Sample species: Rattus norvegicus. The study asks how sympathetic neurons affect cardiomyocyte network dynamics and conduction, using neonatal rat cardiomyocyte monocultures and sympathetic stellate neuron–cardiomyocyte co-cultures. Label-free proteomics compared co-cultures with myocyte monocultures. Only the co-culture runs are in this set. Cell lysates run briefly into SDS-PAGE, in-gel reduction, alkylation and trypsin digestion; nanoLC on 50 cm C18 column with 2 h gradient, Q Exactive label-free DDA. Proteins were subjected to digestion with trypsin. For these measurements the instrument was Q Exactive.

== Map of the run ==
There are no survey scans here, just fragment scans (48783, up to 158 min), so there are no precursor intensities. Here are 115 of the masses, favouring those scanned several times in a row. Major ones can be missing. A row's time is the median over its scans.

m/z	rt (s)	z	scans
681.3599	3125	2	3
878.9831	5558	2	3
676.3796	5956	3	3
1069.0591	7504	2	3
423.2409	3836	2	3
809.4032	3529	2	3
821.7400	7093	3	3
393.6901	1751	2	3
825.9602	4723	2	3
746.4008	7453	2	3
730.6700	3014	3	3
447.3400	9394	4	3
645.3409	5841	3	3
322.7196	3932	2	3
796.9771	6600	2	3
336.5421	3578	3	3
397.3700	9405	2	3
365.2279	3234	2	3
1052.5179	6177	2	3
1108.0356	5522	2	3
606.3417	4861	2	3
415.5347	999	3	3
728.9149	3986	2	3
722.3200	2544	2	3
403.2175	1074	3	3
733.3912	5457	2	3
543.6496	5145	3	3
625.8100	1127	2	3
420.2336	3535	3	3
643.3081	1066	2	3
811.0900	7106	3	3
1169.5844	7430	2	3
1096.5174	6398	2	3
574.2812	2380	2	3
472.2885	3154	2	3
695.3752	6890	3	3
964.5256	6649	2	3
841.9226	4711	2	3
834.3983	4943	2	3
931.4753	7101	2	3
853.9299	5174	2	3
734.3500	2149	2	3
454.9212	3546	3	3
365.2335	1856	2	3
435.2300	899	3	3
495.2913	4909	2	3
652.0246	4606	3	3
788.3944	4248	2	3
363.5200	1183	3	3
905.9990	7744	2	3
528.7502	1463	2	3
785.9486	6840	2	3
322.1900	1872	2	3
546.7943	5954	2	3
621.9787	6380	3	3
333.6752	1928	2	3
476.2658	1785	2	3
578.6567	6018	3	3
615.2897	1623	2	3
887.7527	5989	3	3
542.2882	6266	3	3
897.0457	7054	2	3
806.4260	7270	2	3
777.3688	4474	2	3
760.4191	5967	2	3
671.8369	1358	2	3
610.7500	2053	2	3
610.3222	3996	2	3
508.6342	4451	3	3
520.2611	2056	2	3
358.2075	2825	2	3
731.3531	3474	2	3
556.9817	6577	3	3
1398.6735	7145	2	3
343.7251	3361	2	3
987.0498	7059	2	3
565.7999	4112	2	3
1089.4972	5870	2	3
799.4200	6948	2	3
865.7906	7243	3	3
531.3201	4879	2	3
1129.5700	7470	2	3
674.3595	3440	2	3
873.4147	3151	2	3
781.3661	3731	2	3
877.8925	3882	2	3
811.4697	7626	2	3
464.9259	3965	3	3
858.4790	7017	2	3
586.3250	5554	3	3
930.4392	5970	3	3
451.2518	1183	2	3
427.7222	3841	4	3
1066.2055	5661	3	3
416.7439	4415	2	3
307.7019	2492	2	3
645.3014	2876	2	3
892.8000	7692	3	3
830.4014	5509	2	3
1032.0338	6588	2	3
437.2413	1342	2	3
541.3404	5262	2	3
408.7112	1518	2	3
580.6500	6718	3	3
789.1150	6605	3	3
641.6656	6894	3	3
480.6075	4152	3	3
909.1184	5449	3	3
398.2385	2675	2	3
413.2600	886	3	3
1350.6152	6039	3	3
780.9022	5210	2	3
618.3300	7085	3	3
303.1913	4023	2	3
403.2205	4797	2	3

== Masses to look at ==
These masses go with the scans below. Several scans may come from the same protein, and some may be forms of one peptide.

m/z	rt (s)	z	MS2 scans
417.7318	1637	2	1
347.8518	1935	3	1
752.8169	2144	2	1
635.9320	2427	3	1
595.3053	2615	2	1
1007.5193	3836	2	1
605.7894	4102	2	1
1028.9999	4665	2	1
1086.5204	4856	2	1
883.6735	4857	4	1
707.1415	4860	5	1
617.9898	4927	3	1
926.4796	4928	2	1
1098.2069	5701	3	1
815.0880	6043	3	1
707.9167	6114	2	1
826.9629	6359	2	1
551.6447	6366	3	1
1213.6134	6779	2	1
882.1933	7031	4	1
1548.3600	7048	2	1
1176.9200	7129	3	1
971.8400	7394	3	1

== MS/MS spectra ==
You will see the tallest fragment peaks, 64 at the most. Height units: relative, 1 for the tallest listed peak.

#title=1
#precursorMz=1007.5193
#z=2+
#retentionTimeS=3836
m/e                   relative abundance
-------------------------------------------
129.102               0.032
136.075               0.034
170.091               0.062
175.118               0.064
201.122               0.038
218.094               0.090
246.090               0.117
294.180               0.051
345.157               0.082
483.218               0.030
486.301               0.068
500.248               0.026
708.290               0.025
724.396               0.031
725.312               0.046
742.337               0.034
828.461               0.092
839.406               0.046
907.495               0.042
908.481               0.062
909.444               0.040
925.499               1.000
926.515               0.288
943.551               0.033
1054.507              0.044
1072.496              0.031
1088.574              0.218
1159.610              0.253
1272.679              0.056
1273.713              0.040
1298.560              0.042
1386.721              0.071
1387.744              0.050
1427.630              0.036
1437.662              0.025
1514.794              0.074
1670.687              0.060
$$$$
Best hit: VTGNQGANIAYPPGSTPTIR
Match confidence: almost certain
Protein: Basement membrane-specific heparan sulfate proteoglycan core protein (Hspg2, A0A8I6A2S5)
Labelled peaks: 175.118 = y1, 486.301 = y4, 828.461 = y8, 925.499 = y9, 1088.574 = y10, 1159.610 = y11, 1272.679 = y12, 1386.721 = y13, 1514.794 = y15, 201.122 = b2, 500.248 = b5, 742.337 = b8, 907.495 = y9-H2O, 908.481 = y9-NH3, 483.218 = b5-NH3, 725.312 = b8-NH3, 909.444 = b10-NH3, 1072.496 = b11-NH3, 136.075 = imm. Y

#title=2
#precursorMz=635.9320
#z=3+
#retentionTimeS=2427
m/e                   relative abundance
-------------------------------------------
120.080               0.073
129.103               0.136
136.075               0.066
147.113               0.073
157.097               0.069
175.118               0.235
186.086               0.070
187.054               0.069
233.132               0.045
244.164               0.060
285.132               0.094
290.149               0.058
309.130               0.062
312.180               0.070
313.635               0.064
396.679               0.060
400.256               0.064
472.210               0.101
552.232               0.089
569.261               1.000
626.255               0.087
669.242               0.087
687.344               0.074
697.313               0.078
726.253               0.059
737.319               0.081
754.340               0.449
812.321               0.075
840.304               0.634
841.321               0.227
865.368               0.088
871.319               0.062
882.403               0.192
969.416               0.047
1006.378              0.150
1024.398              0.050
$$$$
Best hit: C(pyrocam)APGYHGNPSQGQPC(cam)HR
Match confidence: more likely than not
Protein: Basement membrane-specific heparan sulfate proteoglycan core protein (Hspg2, A0A8I6A2S5), if the peptide is right
Labelled peaks: 175.118 = y1, 312.180 = y2, 472.210 = y3, 569.261 = y4, 285.132 = y4^2, 697.313 = y5, 754.340 = y6, 882.403 = y7, 969.416 = y8, 669.242 = b6, 726.253 = b7, 840.304 = b8, 1024.398 = b10, 552.232 = y4-NH3, 737.319 = y6-NH3, 865.368 = y7-NH3, 1006.378 = b10-H2O, 187.054 = a2, 186.086 = internal QG, 309.130 = internal HGN, 136.075 = imm. Y

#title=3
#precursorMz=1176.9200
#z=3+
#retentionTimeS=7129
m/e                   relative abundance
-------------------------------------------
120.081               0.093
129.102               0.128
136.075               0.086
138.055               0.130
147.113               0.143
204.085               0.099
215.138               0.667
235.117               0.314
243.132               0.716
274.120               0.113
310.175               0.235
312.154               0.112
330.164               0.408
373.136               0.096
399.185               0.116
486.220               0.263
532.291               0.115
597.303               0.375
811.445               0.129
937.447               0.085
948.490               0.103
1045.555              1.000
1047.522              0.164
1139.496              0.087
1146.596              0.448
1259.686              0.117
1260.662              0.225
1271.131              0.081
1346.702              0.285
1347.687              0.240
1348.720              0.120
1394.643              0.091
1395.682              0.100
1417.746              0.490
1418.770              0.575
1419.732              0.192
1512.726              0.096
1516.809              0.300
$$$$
Best hit: IESSSPSLAN(deam)GHTLDLNC(cam)LVASLTPHTITWYK isolated at M+2
Match confidence: about even
Other contenders: IESSSPSLANGHTLDLNC(cam)LVASLTPHTITWYK isolated at M+3 - less likely; IESSSPSLANGHTLDLN(deam)C(cam)LVASLTPHTITWYK isolated at M+2 - less likely
A deamidated peptide is hard to tell from a heavier isotope of the unmodified one.
Protein: Basement membrane-specific heparan sulfate proteoglycan core protein (Hspg2, A0A8I6A2S5)
Labelled peaks, assuming the first: 147.113 = y1, 310.175 = y2, 597.303 = y4, 811.445 = y6, 948.490 = y7, 1045.555 = y8, 1146.596 = y9, 1259.686 = y10, 1346.702 = y11, 1417.746 = y12, 1516.809 = y13, 243.132 = b2, 330.164 = b3, 1395.682 = b14, 129.102 = y1-H2O, 312.154 = b3-H2O, 399.185 = b4-H2O, 486.220 = b5-H2O, 215.138 = a2, 235.117 = internal PH, 274.120 = internal C(cam)L, 136.075 = imm. Y

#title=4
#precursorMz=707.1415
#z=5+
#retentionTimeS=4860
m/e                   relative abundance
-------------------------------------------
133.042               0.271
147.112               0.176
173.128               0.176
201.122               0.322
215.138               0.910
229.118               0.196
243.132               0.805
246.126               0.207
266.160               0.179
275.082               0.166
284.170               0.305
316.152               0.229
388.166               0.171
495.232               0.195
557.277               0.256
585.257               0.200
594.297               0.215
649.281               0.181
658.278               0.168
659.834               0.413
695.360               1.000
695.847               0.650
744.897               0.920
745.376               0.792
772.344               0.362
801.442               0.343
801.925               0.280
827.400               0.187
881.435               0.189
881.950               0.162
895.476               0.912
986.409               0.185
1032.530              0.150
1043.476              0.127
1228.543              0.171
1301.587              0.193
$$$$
Best hit: IESSSSHVSEGQSLDLNC(cam)LVAGQTHPQISWHK
Match confidence: highly likely
Protein: Basement membrane-specific heparan sulfate proteoglycan core protein (Hspg2, A0A8I6A2S5)
Labelled peaks: 147.112 = y1, 284.170 = y2, 557.277 = y4, 895.476 = y7, 1032.530 = y8, 659.834 = y11^2, 695.360 = y12^2, 744.897 = y13^2, 801.442 = y14^2, 881.435 = y15^2, 243.132 = b2, 827.400 = b8, 1043.476 = b10, 1228.543 = b12, 772.344 = b15^2, 266.160 = y2-H2O, 649.281 = b13-H2O^2, 215.138 = a2, 173.128 = internal SL-CO, 201.122 = internal SL, 229.118 = internal LD, 275.082 = internal NC(cam), 316.152 = internal VSE, 388.166 = internal LNC(cam), 133.042 = imm. C(cam)

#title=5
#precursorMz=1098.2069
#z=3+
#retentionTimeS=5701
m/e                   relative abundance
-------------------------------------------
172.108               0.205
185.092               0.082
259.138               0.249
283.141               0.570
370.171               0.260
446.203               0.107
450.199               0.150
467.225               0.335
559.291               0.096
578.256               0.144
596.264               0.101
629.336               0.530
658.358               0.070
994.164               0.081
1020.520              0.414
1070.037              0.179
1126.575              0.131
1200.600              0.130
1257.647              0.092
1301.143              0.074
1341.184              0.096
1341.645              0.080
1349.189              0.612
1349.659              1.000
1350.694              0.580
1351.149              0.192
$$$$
Best hit: EPSPGQPSNFIVPFQEQVWQRPDGQPATR
Match confidence: about even
Protein: Basement membrane-specific heparan sulfate proteoglycan core protein (Hspg2, A0A8I6A2S5), if the peptide is right
Labelled peaks: 629.336 = y6, 1020.520 = y17^2, 1070.037 = y18^2, 1126.575 = y19^2, 1349.189 = y23^2, 596.264 = b6, 1350.694 = b13, 259.138 = y2-NH3, 450.199 = b5-H2O, 578.256 = b6-H2O, 185.092 = internal PS, 283.141 = internal PGQ, 370.171 = internal SPGQ, 446.203 = internal PSNF, 467.225 = internal PSPGQ, 658.358 = internal PSNFIV

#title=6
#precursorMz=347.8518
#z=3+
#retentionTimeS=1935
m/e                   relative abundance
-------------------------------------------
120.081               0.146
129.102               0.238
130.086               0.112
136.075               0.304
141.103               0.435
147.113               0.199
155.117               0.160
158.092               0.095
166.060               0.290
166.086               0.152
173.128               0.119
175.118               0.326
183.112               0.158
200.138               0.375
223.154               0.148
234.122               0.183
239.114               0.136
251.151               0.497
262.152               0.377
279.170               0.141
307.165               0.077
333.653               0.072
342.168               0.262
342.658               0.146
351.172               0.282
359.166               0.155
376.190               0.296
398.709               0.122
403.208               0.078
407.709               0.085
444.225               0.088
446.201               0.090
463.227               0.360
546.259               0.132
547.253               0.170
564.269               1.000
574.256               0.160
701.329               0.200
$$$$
Best hit: NLIHTSNSR
Match confidence: almost certain
Protein: Basement membrane-specific heparan sulfate proteoglycan core protein (Hspg2, A0A8I6A2S5)
Labelled peaks: 175.118 = y1, 262.152 = y2, 376.190 = y3, 463.227 = y4, 564.269 = y5, 701.329 = y6, 351.172 = y6^2, 407.709 = y7^2, 158.092 = y1-NH3, 359.166 = y3-NH3, 446.201 = y4-NH3, 546.259 = y5-H2O, 547.253 = y5-NH3, 342.168 = y6-H2O^2, 342.658 = y6-NH3^2, 398.709 = y7-H2O^2, 200.138 = a2, 223.154 = internal IH-CO, 239.114 = internal HT, 251.151 = internal IH

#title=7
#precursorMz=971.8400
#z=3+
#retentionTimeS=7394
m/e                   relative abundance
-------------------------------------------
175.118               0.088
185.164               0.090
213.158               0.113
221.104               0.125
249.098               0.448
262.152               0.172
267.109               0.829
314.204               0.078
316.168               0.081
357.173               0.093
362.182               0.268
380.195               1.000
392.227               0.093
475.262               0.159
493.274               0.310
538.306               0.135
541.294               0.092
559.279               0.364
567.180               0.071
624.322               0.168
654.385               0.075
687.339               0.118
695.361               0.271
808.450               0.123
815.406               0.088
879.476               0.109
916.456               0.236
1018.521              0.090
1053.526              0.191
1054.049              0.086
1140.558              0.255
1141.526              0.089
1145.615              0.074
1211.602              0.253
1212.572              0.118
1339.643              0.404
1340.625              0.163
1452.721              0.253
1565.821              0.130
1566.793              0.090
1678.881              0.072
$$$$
Best hit: EHLLMALAGIDALLIQASHTQQPAESR
Match confidence: almost certain
Protein: Basement membrane-specific heparan sulfate proteoglycan core protein (Hspg2, A0A8I6A2S5)
Labelled peaks: 175.118 = y1, 262.152 = y2, 559.279 = y5, 687.339 = y6, 815.406 = y7, 916.456 = y8, 1053.526 = y9, 1140.558 = y10, 1339.643 = y12, 1452.721 = y13, 1565.821 = y14, 1678.881 = y15, 1145.615 = y22^2, 267.109 = b2, 380.195 = b3, 493.274 = b4, 624.322 = b5, 695.361 = b6, 808.450 = b7, 879.476 = b8, 249.098 = b2-H2O, 362.182 = b3-H2O, 475.262 = b4-H2O, 316.168 = internal LMA

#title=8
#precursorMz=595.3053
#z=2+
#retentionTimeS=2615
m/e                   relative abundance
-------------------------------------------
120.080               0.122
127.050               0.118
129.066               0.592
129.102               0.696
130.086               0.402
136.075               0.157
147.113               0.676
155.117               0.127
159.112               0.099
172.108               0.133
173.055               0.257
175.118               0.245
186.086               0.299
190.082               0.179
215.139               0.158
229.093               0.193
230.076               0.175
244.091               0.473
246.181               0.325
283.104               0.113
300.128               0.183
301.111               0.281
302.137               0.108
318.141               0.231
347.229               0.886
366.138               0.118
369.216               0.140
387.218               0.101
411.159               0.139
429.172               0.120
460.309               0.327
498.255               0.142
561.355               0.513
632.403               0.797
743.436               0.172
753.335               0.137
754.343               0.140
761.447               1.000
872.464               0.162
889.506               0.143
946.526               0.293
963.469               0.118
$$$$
Best hit: AGN(deam)GQEATITVK
Match confidence: almost certain
Protein: Basement membrane-specific heparan sulfate proteoglycan core protein (Hspg2, A0A8I6A2S5)
Labelled peaks: 147.113 = y1, 246.181 = y2, 347.229 = y3, 460.309 = y4, 561.355 = y5, 632.403 = y6, 761.447 = y7, 889.506 = y8, 946.526 = y9, 129.066 = b2, 244.091 = b3, 301.111 = b4, 429.172 = b5, 129.102 = y1-H2O, 130.086 = y1-NH3, 743.436 = y7-H2O, 872.464 = y8-NH3, 283.104 = b4-H2O, 411.159 = b5-H2O, 173.055 = internal GN(deam), 186.086 = internal GQ, 215.139 = internal TI, 230.076 = internal GN(deam)G, 302.137 = internal EAT

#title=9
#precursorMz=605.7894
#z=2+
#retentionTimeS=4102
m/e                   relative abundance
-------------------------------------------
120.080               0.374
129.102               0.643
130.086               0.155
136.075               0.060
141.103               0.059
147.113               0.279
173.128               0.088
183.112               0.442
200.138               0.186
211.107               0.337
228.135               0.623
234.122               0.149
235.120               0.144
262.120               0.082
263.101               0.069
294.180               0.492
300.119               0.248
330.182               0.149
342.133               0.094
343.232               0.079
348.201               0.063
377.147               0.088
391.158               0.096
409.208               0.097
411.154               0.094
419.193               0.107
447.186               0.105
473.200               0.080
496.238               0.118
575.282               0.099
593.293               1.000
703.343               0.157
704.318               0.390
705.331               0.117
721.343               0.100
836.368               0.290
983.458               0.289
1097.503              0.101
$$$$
Best hit: LNFDQPSDFK
Match confidence: almost certain
Protein: Basement membrane-specific heparan sulfate proteoglycan core protein (Hspg2, A0A8I6A2S5)
Labelled peaks: 147.113 = y1, 294.180 = y2, 409.208 = y3, 496.238 = y4, 593.293 = y5, 721.343 = y6, 836.368 = y7, 983.458 = y8, 1097.503 = y9, 228.135 = b2, 129.102 = y1-H2O, 130.086 = y1-NH3, 575.282 = y5-H2O, 703.343 = y6-H2O, 704.318 = y6-NH3, 211.107 = b2-NH3, 473.200 = b4-NH3, 200.138 = a2, 234.122 = internal NF-CO, 262.120 = internal NF, 263.101 = internal FD, 300.119 = internal PSD, 377.147 = internal NFD, 447.186 = internal PSDF, 120.080 = imm. F

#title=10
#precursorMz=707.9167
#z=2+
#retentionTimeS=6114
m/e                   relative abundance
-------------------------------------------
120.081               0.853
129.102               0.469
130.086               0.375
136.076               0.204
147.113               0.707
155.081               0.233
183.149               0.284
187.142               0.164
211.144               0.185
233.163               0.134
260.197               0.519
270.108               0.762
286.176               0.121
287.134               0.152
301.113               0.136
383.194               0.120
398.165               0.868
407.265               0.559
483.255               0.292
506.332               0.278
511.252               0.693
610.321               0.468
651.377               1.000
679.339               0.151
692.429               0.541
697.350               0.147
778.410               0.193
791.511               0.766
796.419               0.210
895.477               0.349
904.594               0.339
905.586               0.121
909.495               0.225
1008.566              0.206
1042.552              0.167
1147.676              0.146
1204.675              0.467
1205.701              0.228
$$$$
Best hit: IPGDQIVSVVFIK
Match confidence: almost certain
Protein: Basement membrane-specific heparan sulfate proteoglycan core protein (Hspg2, A0A8I6A2S5)
Labelled peaks: 147.113 = y1, 260.197 = y2, 407.265 = y3, 506.332 = y4, 692.429 = y6, 791.511 = y7, 904.594 = y8, 1147.676 = y10, 1204.675 = y11, 651.377 = y12^2, 211.144 = b2, 383.194 = b4, 511.252 = b5, 909.495 = b9, 1008.566 = b10, 129.102 = y1-H2O, 130.086 = y1-NH3, 183.149 = a2, 483.255 = a5, 155.081 = internal PG, 270.108 = internal PGD, 286.176 = internal VSV, 301.113 = internal GDQ, 398.165 = internal PGDQ, 610.321 = internal PGDQIV, 120.081 = imm. F

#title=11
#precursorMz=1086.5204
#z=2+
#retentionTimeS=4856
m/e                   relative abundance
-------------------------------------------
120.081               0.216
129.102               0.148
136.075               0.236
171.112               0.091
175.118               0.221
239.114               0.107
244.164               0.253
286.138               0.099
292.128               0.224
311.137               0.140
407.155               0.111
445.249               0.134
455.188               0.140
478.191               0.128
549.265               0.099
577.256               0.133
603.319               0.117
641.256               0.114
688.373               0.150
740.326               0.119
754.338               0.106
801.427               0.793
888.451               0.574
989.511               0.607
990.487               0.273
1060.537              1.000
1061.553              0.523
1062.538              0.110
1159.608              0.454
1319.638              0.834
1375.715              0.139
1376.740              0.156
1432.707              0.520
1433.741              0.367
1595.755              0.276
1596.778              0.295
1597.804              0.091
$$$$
Best hit: VADSGFYLC(cam)VATSPTGTAQAR
Match confidence: almost certain
Protein: Basement membrane-specific heparan sulfate proteoglycan core protein (Hspg2, A0A8I6A2S5)
Labelled peaks: 175.118 = y1, 445.249 = y4, 603.319 = y6, 801.427 = y8, 888.451 = y9, 989.511 = y10, 1060.537 = y11, 1159.608 = y12, 1319.638 = y13, 1432.707 = y14, 1595.755 = y15, 171.112 = b2, 286.138 = b3, 577.256 = b6, 740.326 = b7, 549.265 = a6, 292.128 = internal SGF, 311.137 = internal FY, 407.155 = internal DSGF, 455.188 = internal SGFY, 120.081 = imm. F, 136.075 = imm. Y

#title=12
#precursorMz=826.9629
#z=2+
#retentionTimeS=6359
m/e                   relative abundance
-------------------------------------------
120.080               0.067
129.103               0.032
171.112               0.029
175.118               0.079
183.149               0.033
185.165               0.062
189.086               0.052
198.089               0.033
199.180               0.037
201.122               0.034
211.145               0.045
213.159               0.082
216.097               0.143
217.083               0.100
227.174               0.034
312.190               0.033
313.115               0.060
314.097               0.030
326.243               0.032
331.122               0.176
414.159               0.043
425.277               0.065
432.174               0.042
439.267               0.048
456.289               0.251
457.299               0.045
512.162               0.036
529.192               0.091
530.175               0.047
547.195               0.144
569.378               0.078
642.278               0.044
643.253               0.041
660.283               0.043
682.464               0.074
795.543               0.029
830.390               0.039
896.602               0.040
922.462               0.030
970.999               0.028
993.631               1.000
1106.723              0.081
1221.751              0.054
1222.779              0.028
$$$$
Best hit: SENTDIPTLLIPAIR
Match confidence: almost certain
Protein: Basement membrane-specific heparan sulfate proteoglycan core protein (Hspg2, A0A8I6A2S5)
Labelled peaks: 175.118 = y1, 456.289 = y4, 569.378 = y5, 682.464 = y6, 795.543 = y7, 896.602 = y8, 993.631 = y9, 1106.723 = y10, 1221.751 = y11, 217.083 = b2, 331.122 = b3, 432.174 = b4, 547.195 = b5, 660.283 = b6, 439.267 = y4-NH3, 313.115 = b3-H2O, 314.097 = b3-NH3, 414.159 = b4-H2O, 529.192 = b5-H2O, 530.175 = b5-NH3, 642.278 = b6-H2O, 643.253 = b6-NH3, 189.086 = a2, 183.149 = internal IP-CO, 198.089 = internal NT-H2O, 199.180 = internal LL-CO, 211.145 = internal IP, 216.097 = internal NT, 227.174 = internal LL, 312.190 = internal IPT, 425.277 = internal IPTL

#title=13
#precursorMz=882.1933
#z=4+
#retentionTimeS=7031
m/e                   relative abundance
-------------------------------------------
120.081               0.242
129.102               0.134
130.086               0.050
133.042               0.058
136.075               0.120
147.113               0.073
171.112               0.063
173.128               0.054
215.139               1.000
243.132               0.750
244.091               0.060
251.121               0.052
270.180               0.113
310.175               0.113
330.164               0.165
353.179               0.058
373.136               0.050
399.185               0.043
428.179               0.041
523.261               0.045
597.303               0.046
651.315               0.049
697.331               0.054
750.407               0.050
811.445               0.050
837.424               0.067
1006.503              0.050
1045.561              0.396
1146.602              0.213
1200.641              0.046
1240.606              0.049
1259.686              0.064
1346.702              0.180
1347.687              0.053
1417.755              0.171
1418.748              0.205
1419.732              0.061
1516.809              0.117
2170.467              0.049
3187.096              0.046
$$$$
Best hit: IESSSPSLANGHTLDLNC(cam)LVASLTPHTITWYK
Match confidence: highly likely
Protein: Basement membrane-specific heparan sulfate proteoglycan core protein (Hspg2, A0A8I6A2S5)
Labelled peaks: 147.113 = y1, 310.175 = y2, 597.303 = y4, 811.445 = y6, 1045.561 = y8, 1146.602 = y9, 1259.686 = y10, 1346.702 = y11, 1417.755 = y12, 1516.809 = y13, 1419.732 = y25^2, 243.132 = b2, 330.164 = b3, 129.102 = y1-H2O, 130.086 = y1-NH3, 750.407 = y13-NH3^2, 399.185 = b4-H2O, 215.139 = a2, 171.112 = internal VA, 133.042 = imm. C(cam), 136.075 = imm. Y, 1418.748 = y12 isotope

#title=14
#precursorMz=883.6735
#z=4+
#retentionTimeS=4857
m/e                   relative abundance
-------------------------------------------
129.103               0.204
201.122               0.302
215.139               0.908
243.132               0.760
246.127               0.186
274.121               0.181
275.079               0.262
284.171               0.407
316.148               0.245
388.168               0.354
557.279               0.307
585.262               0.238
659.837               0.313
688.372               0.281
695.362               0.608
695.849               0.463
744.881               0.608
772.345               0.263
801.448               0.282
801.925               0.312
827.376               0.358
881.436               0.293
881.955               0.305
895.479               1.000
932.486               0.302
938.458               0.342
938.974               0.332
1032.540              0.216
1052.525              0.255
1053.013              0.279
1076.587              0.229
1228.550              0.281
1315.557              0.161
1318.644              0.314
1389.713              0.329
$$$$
The same neutral mass as scan 4, in a different charge state and at about the same time. Shared peaks include that scan's y2, y4, y7, y8, y11^2, y12^2, y13^2 and y15^2.
Best hit: IESSSSHVSEGQSLDLNC(cam)LVAGQTHPQISWHK
Match confidence: highly likely
Protein: Basement membrane-specific heparan sulfate proteoglycan core protein (Hspg2, A0A8I6A2S5)
Labelled peaks: 284.171 = y2, 557.279 = y4, 895.479 = y7, 1032.540 = y8, 1318.644 = y11, 659.837 = y11^2, 1389.713 = y12, 695.362 = y12^2, 744.881 = y13^2, 881.436 = y15^2, 938.458 = y16^2, 1052.525 = y18^2, 243.132 = b2, 827.376 = b8, 1228.550 = b12, 1315.557 = b13, 772.345 = b15^2, 129.103 = y1-H2O, 215.139 = a2, 201.122 = internal SL, 246.127 = internal C(cam)L-CO, 274.121 = internal C(cam)L, 275.079 = internal NC(cam), 316.148 = internal VSE

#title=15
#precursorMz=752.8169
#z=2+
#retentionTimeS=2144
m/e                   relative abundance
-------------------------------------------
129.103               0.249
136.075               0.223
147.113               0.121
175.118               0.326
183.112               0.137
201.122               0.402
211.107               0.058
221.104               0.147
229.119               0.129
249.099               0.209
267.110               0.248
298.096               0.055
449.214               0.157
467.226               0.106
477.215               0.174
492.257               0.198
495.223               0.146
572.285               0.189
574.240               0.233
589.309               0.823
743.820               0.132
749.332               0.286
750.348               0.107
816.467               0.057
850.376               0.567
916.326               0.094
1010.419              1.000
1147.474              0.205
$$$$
Best hit: EVEHC(cam)TC(cam)PPGYR
Match confidence: almost certain
Protein: Basement membrane-specific heparan sulfate proteoglycan core protein (Hspg2, A0A8I6A2S5)
Labelled peaks: 175.118 = y1, 492.257 = y4, 589.309 = y5, 749.332 = y6, 850.376 = y7, 1010.419 = y8, 1147.474 = y9, 574.240 = y9^2, 229.119 = b2, 495.223 = b4, 916.326 = b7, 572.285 = y5-NH3, 211.107 = b2-H2O, 477.215 = b4-H2O, 201.122 = a2, 467.226 = a4, 743.820 = precursor-H2O^2, 249.099 = internal EH-H2O, 267.110 = internal EH, 298.096 = internal HC(cam), 136.075 = imm. Y

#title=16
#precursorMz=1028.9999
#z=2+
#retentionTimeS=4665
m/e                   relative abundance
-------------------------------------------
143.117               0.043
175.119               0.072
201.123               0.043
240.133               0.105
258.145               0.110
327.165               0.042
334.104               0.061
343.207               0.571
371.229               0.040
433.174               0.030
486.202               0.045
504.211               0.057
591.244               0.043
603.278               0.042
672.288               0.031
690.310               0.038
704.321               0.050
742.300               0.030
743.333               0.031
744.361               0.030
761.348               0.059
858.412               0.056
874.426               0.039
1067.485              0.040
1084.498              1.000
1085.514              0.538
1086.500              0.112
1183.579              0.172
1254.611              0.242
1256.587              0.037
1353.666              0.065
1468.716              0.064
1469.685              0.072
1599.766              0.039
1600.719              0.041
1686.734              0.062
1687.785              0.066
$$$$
Best hit: LSGISMDVAVPENTGQDPAR
Match confidence: almost certain
Protein: Basement membrane-specific heparan sulfate proteoglycan core protein (Hspg2, A0A8I6A2S5)
Labelled peaks: 175.119 = y1, 343.207 = y3, 744.361 = y7, 858.412 = y8, 1084.498 = y10, 1183.579 = y11, 1254.611 = y12, 1353.666 = y13, 1468.716 = y14, 201.123 = b2, 258.145 = b3, 371.229 = b4, 704.321 = b7, 874.426 = b9, 1599.766 = b16, 1067.485 = y10-NH3, 240.133 = b3-H2O, 334.104 = internal SMD, 433.174 = internal SMDV

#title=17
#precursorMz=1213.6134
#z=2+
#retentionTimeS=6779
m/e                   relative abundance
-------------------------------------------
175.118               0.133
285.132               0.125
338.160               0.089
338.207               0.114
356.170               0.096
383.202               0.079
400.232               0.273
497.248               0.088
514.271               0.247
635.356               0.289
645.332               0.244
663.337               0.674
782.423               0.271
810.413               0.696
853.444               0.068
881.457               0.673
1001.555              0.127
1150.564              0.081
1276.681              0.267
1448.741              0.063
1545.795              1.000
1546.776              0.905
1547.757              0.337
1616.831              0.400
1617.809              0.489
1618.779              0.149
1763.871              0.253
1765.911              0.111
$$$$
Best hit: (pyro)-QLISTHFAPGDFQGFALVNPQR
Match confidence: highly likely
Protein: Basement membrane-specific heparan sulfate proteoglycan core protein (Hspg2, A0A8I6A2S5)
Labelled peaks: 175.118 = y1, 400.232 = y3, 514.271 = y4, 1001.555 = y9, 1276.681 = y11, 1448.741 = y13, 1545.795 = y14, 1616.831 = y15, 1763.871 = y16, 338.207 = b3, 663.337 = b6, 810.413 = b7, 881.457 = b8, 1150.564 = b11, 383.202 = y3-NH3, 497.248 = y4-NH3, 645.332 = b6-H2O, 635.356 = a6, 782.423 = a7, 356.170 = internal HFA

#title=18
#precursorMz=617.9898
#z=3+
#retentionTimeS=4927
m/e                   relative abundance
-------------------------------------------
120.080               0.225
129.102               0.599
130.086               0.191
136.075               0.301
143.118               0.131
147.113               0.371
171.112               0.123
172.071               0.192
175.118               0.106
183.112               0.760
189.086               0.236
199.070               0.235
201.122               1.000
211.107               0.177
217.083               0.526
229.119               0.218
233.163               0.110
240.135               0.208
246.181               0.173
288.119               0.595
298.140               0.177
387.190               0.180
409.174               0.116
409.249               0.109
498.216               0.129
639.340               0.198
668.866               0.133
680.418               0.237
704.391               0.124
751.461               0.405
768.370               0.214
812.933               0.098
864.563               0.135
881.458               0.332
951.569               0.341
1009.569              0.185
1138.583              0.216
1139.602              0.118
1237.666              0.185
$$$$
Best hit: EVSEAVVEKLETEYVK
Match confidence: almost certain
Protein: Basement membrane-specific heparan sulfate proteoglycan core protein (Hspg2, A0A8I6A2S5)
Labelled peaks: 147.113 = y1, 246.181 = y2, 409.249 = y3, 639.340 = y5, 768.370 = y6, 881.458 = y7, 1009.569 = y8, 1138.583 = y9, 1237.666 = y10, 668.866 = y11^2, 704.391 = y12^2, 229.119 = b2, 129.102 = y1-H2O, 130.086 = y1-NH3, 211.107 = b2-H2O, 298.140 = b3-H2O, 498.216 = b5-H2O, 201.122 = a2, 143.118 = internal AV-CO, 171.112 = internal AV, 189.086 = internal SE-CO, 199.070 = internal SE-H2O, 217.083 = internal SE, 288.119 = internal SEA, 387.190 = internal VSEA, 136.075 = imm. Y

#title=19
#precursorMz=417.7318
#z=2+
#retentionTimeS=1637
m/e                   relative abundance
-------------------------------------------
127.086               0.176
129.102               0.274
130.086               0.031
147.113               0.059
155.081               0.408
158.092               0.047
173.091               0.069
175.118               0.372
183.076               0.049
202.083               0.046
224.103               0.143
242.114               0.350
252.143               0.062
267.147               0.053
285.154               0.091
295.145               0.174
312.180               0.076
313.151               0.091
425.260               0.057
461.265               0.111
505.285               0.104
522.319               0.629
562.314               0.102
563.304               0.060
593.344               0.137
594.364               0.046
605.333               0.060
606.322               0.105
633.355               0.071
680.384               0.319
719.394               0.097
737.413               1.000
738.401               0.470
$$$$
Best hit: PGSAPLHR
Match confidence: almost certain
Protein: Basement membrane-specific heparan sulfate proteoglycan core protein (Hspg2, A0A8I6A2S5)
Labelled peaks: 175.118 = y1, 312.180 = y2, 425.260 = y3, 522.319 = y4, 593.344 = y5, 680.384 = y6, 737.413 = y7, 155.081 = b2, 242.114 = b3, 313.151 = b4, 158.092 = y1-NH3, 719.394 = y7-H2O, 224.103 = b3-H2O, 295.145 = b4-H2O, 505.285 = b6-H2O, 127.086 = a2, 285.154 = a4

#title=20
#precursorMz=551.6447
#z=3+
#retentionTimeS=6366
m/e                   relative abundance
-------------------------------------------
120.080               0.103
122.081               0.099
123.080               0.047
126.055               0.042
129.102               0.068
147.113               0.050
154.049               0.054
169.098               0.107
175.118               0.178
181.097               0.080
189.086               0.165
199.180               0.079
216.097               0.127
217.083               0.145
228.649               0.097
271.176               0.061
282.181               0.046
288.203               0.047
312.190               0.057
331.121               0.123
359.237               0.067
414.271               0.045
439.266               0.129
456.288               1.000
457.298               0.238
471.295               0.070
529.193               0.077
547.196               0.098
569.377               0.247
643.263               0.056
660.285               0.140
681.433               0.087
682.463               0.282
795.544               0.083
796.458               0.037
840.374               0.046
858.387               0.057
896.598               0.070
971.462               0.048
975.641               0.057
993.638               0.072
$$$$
The same neutral mass as scan 12, in a different charge state and at about the same time. The peaks in common include scan 12's b6, y1, y4, y5, y6, y7, y8 and y9.
Best hit: SENTDIPTLLIPAIR
Match confidence: almost certain
Protein: Basement membrane-specific heparan sulfate proteoglycan core protein (Hspg2, A0A8I6A2S5)
Labelled peaks: 175.118 = y1, 288.203 = y2, 359.237 = y3, 456.288 = y4, 228.649 = y4^2, 569.377 = y5, 682.463 = y6, 795.544 = y7, 896.598 = y8, 993.638 = y9, 217.083 = b2, 331.121 = b3, 547.196 = b5, 660.285 = b6, 858.387 = b8, 971.462 = b9, 271.176 = y2-NH3, 439.266 = y4-NH3, 975.641 = y9-H2O, 529.193 = b5-H2O, 643.263 = b6-NH3, 840.374 = b8-H2O, 189.086 = a2, 169.098 = internal PA, 216.097 = internal NT, 282.181 = internal IPA, 312.190 = internal IPT

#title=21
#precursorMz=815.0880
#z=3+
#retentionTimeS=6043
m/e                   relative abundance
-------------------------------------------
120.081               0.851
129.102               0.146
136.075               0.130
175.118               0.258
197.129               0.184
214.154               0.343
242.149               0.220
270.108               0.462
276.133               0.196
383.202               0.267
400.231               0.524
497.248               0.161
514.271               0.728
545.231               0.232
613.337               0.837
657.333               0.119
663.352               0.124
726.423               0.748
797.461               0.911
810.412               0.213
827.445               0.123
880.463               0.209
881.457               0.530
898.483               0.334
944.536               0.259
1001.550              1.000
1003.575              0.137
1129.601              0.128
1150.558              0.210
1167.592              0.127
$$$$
Relative to scan 17, the neutral mass is about 17.03 Da heavier. The peaks in common include scan 17's y1, y3, y4 and y9. Shifted by that mass: scan 17's b7 to 827.445, b8 to 898.483, b11 to 1167.592.
Best hit: QLISTHFAPGDFQGFALVNPQR
Match confidence: almost certain
Protein: Basement membrane-specific heparan sulfate proteoglycan core protein (Hspg2, A0A8I6A2S5)
Labelled peaks: 175.118 = y1, 400.231 = y3, 514.271 = y4, 613.337 = y5, 726.423 = y6, 797.461 = y7, 944.536 = y8, 1001.550 = y9, 1129.601 = y10, 242.149 = b2, 827.445 = b7, 898.483 = b8, 1167.592 = b11, 383.202 = y3-NH3, 497.248 = y4-NH3, 663.352 = b6-NH3, 810.412 = b7-NH3, 880.463 = b8-H2O, 881.457 = b8-NH3, 1150.558 = b11-NH3, 214.154 = a2, 270.108 = internal PGD, 276.133 = internal FQ, 545.231 = internal PGDFQ, 120.081 = imm. F

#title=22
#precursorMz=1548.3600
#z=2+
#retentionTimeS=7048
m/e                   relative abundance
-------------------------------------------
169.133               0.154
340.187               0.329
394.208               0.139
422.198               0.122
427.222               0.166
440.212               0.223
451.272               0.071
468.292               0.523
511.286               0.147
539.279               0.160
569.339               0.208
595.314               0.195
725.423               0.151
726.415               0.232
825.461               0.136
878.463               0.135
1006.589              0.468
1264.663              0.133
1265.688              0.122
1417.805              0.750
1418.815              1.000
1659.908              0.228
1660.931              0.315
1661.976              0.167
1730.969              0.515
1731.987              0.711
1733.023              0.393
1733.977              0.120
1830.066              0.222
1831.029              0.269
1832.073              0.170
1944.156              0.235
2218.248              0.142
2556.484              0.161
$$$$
Best hit: VEGGPVPLESSVLVAIEPAGSVPALGVTPPVR isolated at M+2
Match confidence: highly likely
Protein: Basement membrane-specific heparan sulfate proteoglycan core protein (Hspg2, A0A8I6A2S5)
Labelled peaks: 468.292 = y4, 569.339 = y5, 725.423 = y7, 1006.589 = y10, 1417.805 = y15, 1659.908 = y17, 1730.969 = y18, 1830.066 = y19, 440.212 = b5, 539.279 = b6, 878.463 = b9, 1264.663 = b13, 451.272 = y4-NH3, 422.198 = b5-H2O, 511.286 = a6, 340.187 = internal PLE, 1418.815 = y15 isotope, 1731.987 = y18 isotope

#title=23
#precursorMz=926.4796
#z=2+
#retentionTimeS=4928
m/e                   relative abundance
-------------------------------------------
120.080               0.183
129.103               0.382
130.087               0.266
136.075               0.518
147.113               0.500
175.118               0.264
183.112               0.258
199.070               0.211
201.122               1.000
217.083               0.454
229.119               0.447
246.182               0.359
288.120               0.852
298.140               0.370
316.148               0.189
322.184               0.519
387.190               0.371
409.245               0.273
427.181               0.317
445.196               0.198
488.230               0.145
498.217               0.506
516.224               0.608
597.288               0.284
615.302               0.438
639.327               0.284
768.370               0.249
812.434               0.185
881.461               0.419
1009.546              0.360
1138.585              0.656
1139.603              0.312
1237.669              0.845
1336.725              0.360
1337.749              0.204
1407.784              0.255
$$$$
Same neutral mass as scan 18, in a different charge state and at about the same time. Shared peaks include scan 18's y1, y2, y3, y5, y6, y7, y9 and y10.
Best hit: EVSEAVVEKLETEYVK
Match confidence: almost certain
Protein: Basement membrane-specific heparan sulfate proteoglycan core protein (Hspg2, A0A8I6A2S5)
Labelled peaks: 147.113 = y1, 246.182 = y2, 409.245 = y3, 639.327 = y5, 768.370 = y6, 881.461 = y7, 1009.546 = y8, 1138.585 = y9, 1237.669 = y10, 1336.725 = y11, 1407.784 = y12, 812.434 = y14^2, 229.119 = b2, 316.148 = b3, 445.196 = b4, 516.224 = b5, 615.302 = b6, 129.103 = y1-H2O, 130.087 = y1-NH3, 298.140 = b3-H2O, 427.181 = b4-H2O, 498.217 = b5-H2O, 597.288 = b6-H2O, 201.122 = a2, 199.070 = internal SE-H2O, 217.083 = internal SE, 288.120 = internal SEA, 387.190 = internal VSEA, 136.075 = imm. Y

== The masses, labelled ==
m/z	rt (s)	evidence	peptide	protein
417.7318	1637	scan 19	PGSAPLHR	Hspg2
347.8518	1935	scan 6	NLIHTSNSR	Hspg2
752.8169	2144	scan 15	EVEHC(cam)TC(cam)PPGYR	Hspg2
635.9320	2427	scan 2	C(pyrocam)APGYHGNPSQGQPC(cam)HR (uncertain)	Hspg2, if the peptide is right
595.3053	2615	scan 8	AGN(deam)GQEATITVK	Hspg2
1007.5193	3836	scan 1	VTGNQGANIAYPPGSTPTIR	Hspg2
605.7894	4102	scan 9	LNFDQPSDFK	Hspg2
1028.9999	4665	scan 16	LSGISMDVAVPENTGQDPAR	Hspg2
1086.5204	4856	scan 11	VADSGFYLC(cam)VATSPTGTAQAR	Hspg2
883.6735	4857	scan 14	IESSSSHVSEGQSLDLNC(cam)LVAGQTHPQISWHK	Hspg2
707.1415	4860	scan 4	IESSSSHVSEGQSLDLNC(cam)LVAGQTHPQISWHK	Hspg2
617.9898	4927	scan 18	EVSEAVVEKLETEYVK	Hspg2
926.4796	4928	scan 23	EVSEAVVEKLETEYVK	Hspg2
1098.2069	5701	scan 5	EPSPGQPSNFIVPFQEQVWQRPDGQPATR (uncertain)	Hspg2, if the peptide is right
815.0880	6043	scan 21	QLISTHFAPGDFQGFALVNPQR	Hspg2
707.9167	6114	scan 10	IPGDQIVSVVFIK	Hspg2
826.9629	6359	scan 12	SENTDIPTLLIPAIR	Hspg2
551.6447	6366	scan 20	SENTDIPTLLIPAIR	Hspg2
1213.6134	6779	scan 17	(pyro)-QLISTHFAPGDFQGFALVNPQR	Hspg2
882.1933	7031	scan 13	IESSSPSLANGHTLDLNC(cam)LVASLTPHTITWYK	Hspg2
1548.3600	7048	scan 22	VEGGPVPLESSVLVAIEPAGSVPALGVTPPVR isolated at M+2	Hspg2
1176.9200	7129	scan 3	IESSSPSLAN(deam)GHTLDLNC(cam)LVASLTPHTITWYK isolated at M+2 (uncertain)	Hspg2
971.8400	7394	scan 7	EHLLMALAGIDALLIQASHTQQPAESR	Hspg2

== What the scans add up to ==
- Scans 1, 3, 4, 6, 7, 8, 9, 10, 11, 12, 13, 14, 15, 16, 17, 18, 19, 20, 21, 22 and 23: 16 peptides of Basement membrane-specific heparan sulfate proteoglycan core protein (Hspg2, A0A8I6A2S5). These scans cover residues 110-138, 558-567, 1035-1042, 1091-1149, 1358-1379, 1765-1773, 2017-2052, 2329-2360, 2425-2488 and 2554-2585 of its 4402 residues. Scans 2 and 5 may belong here too.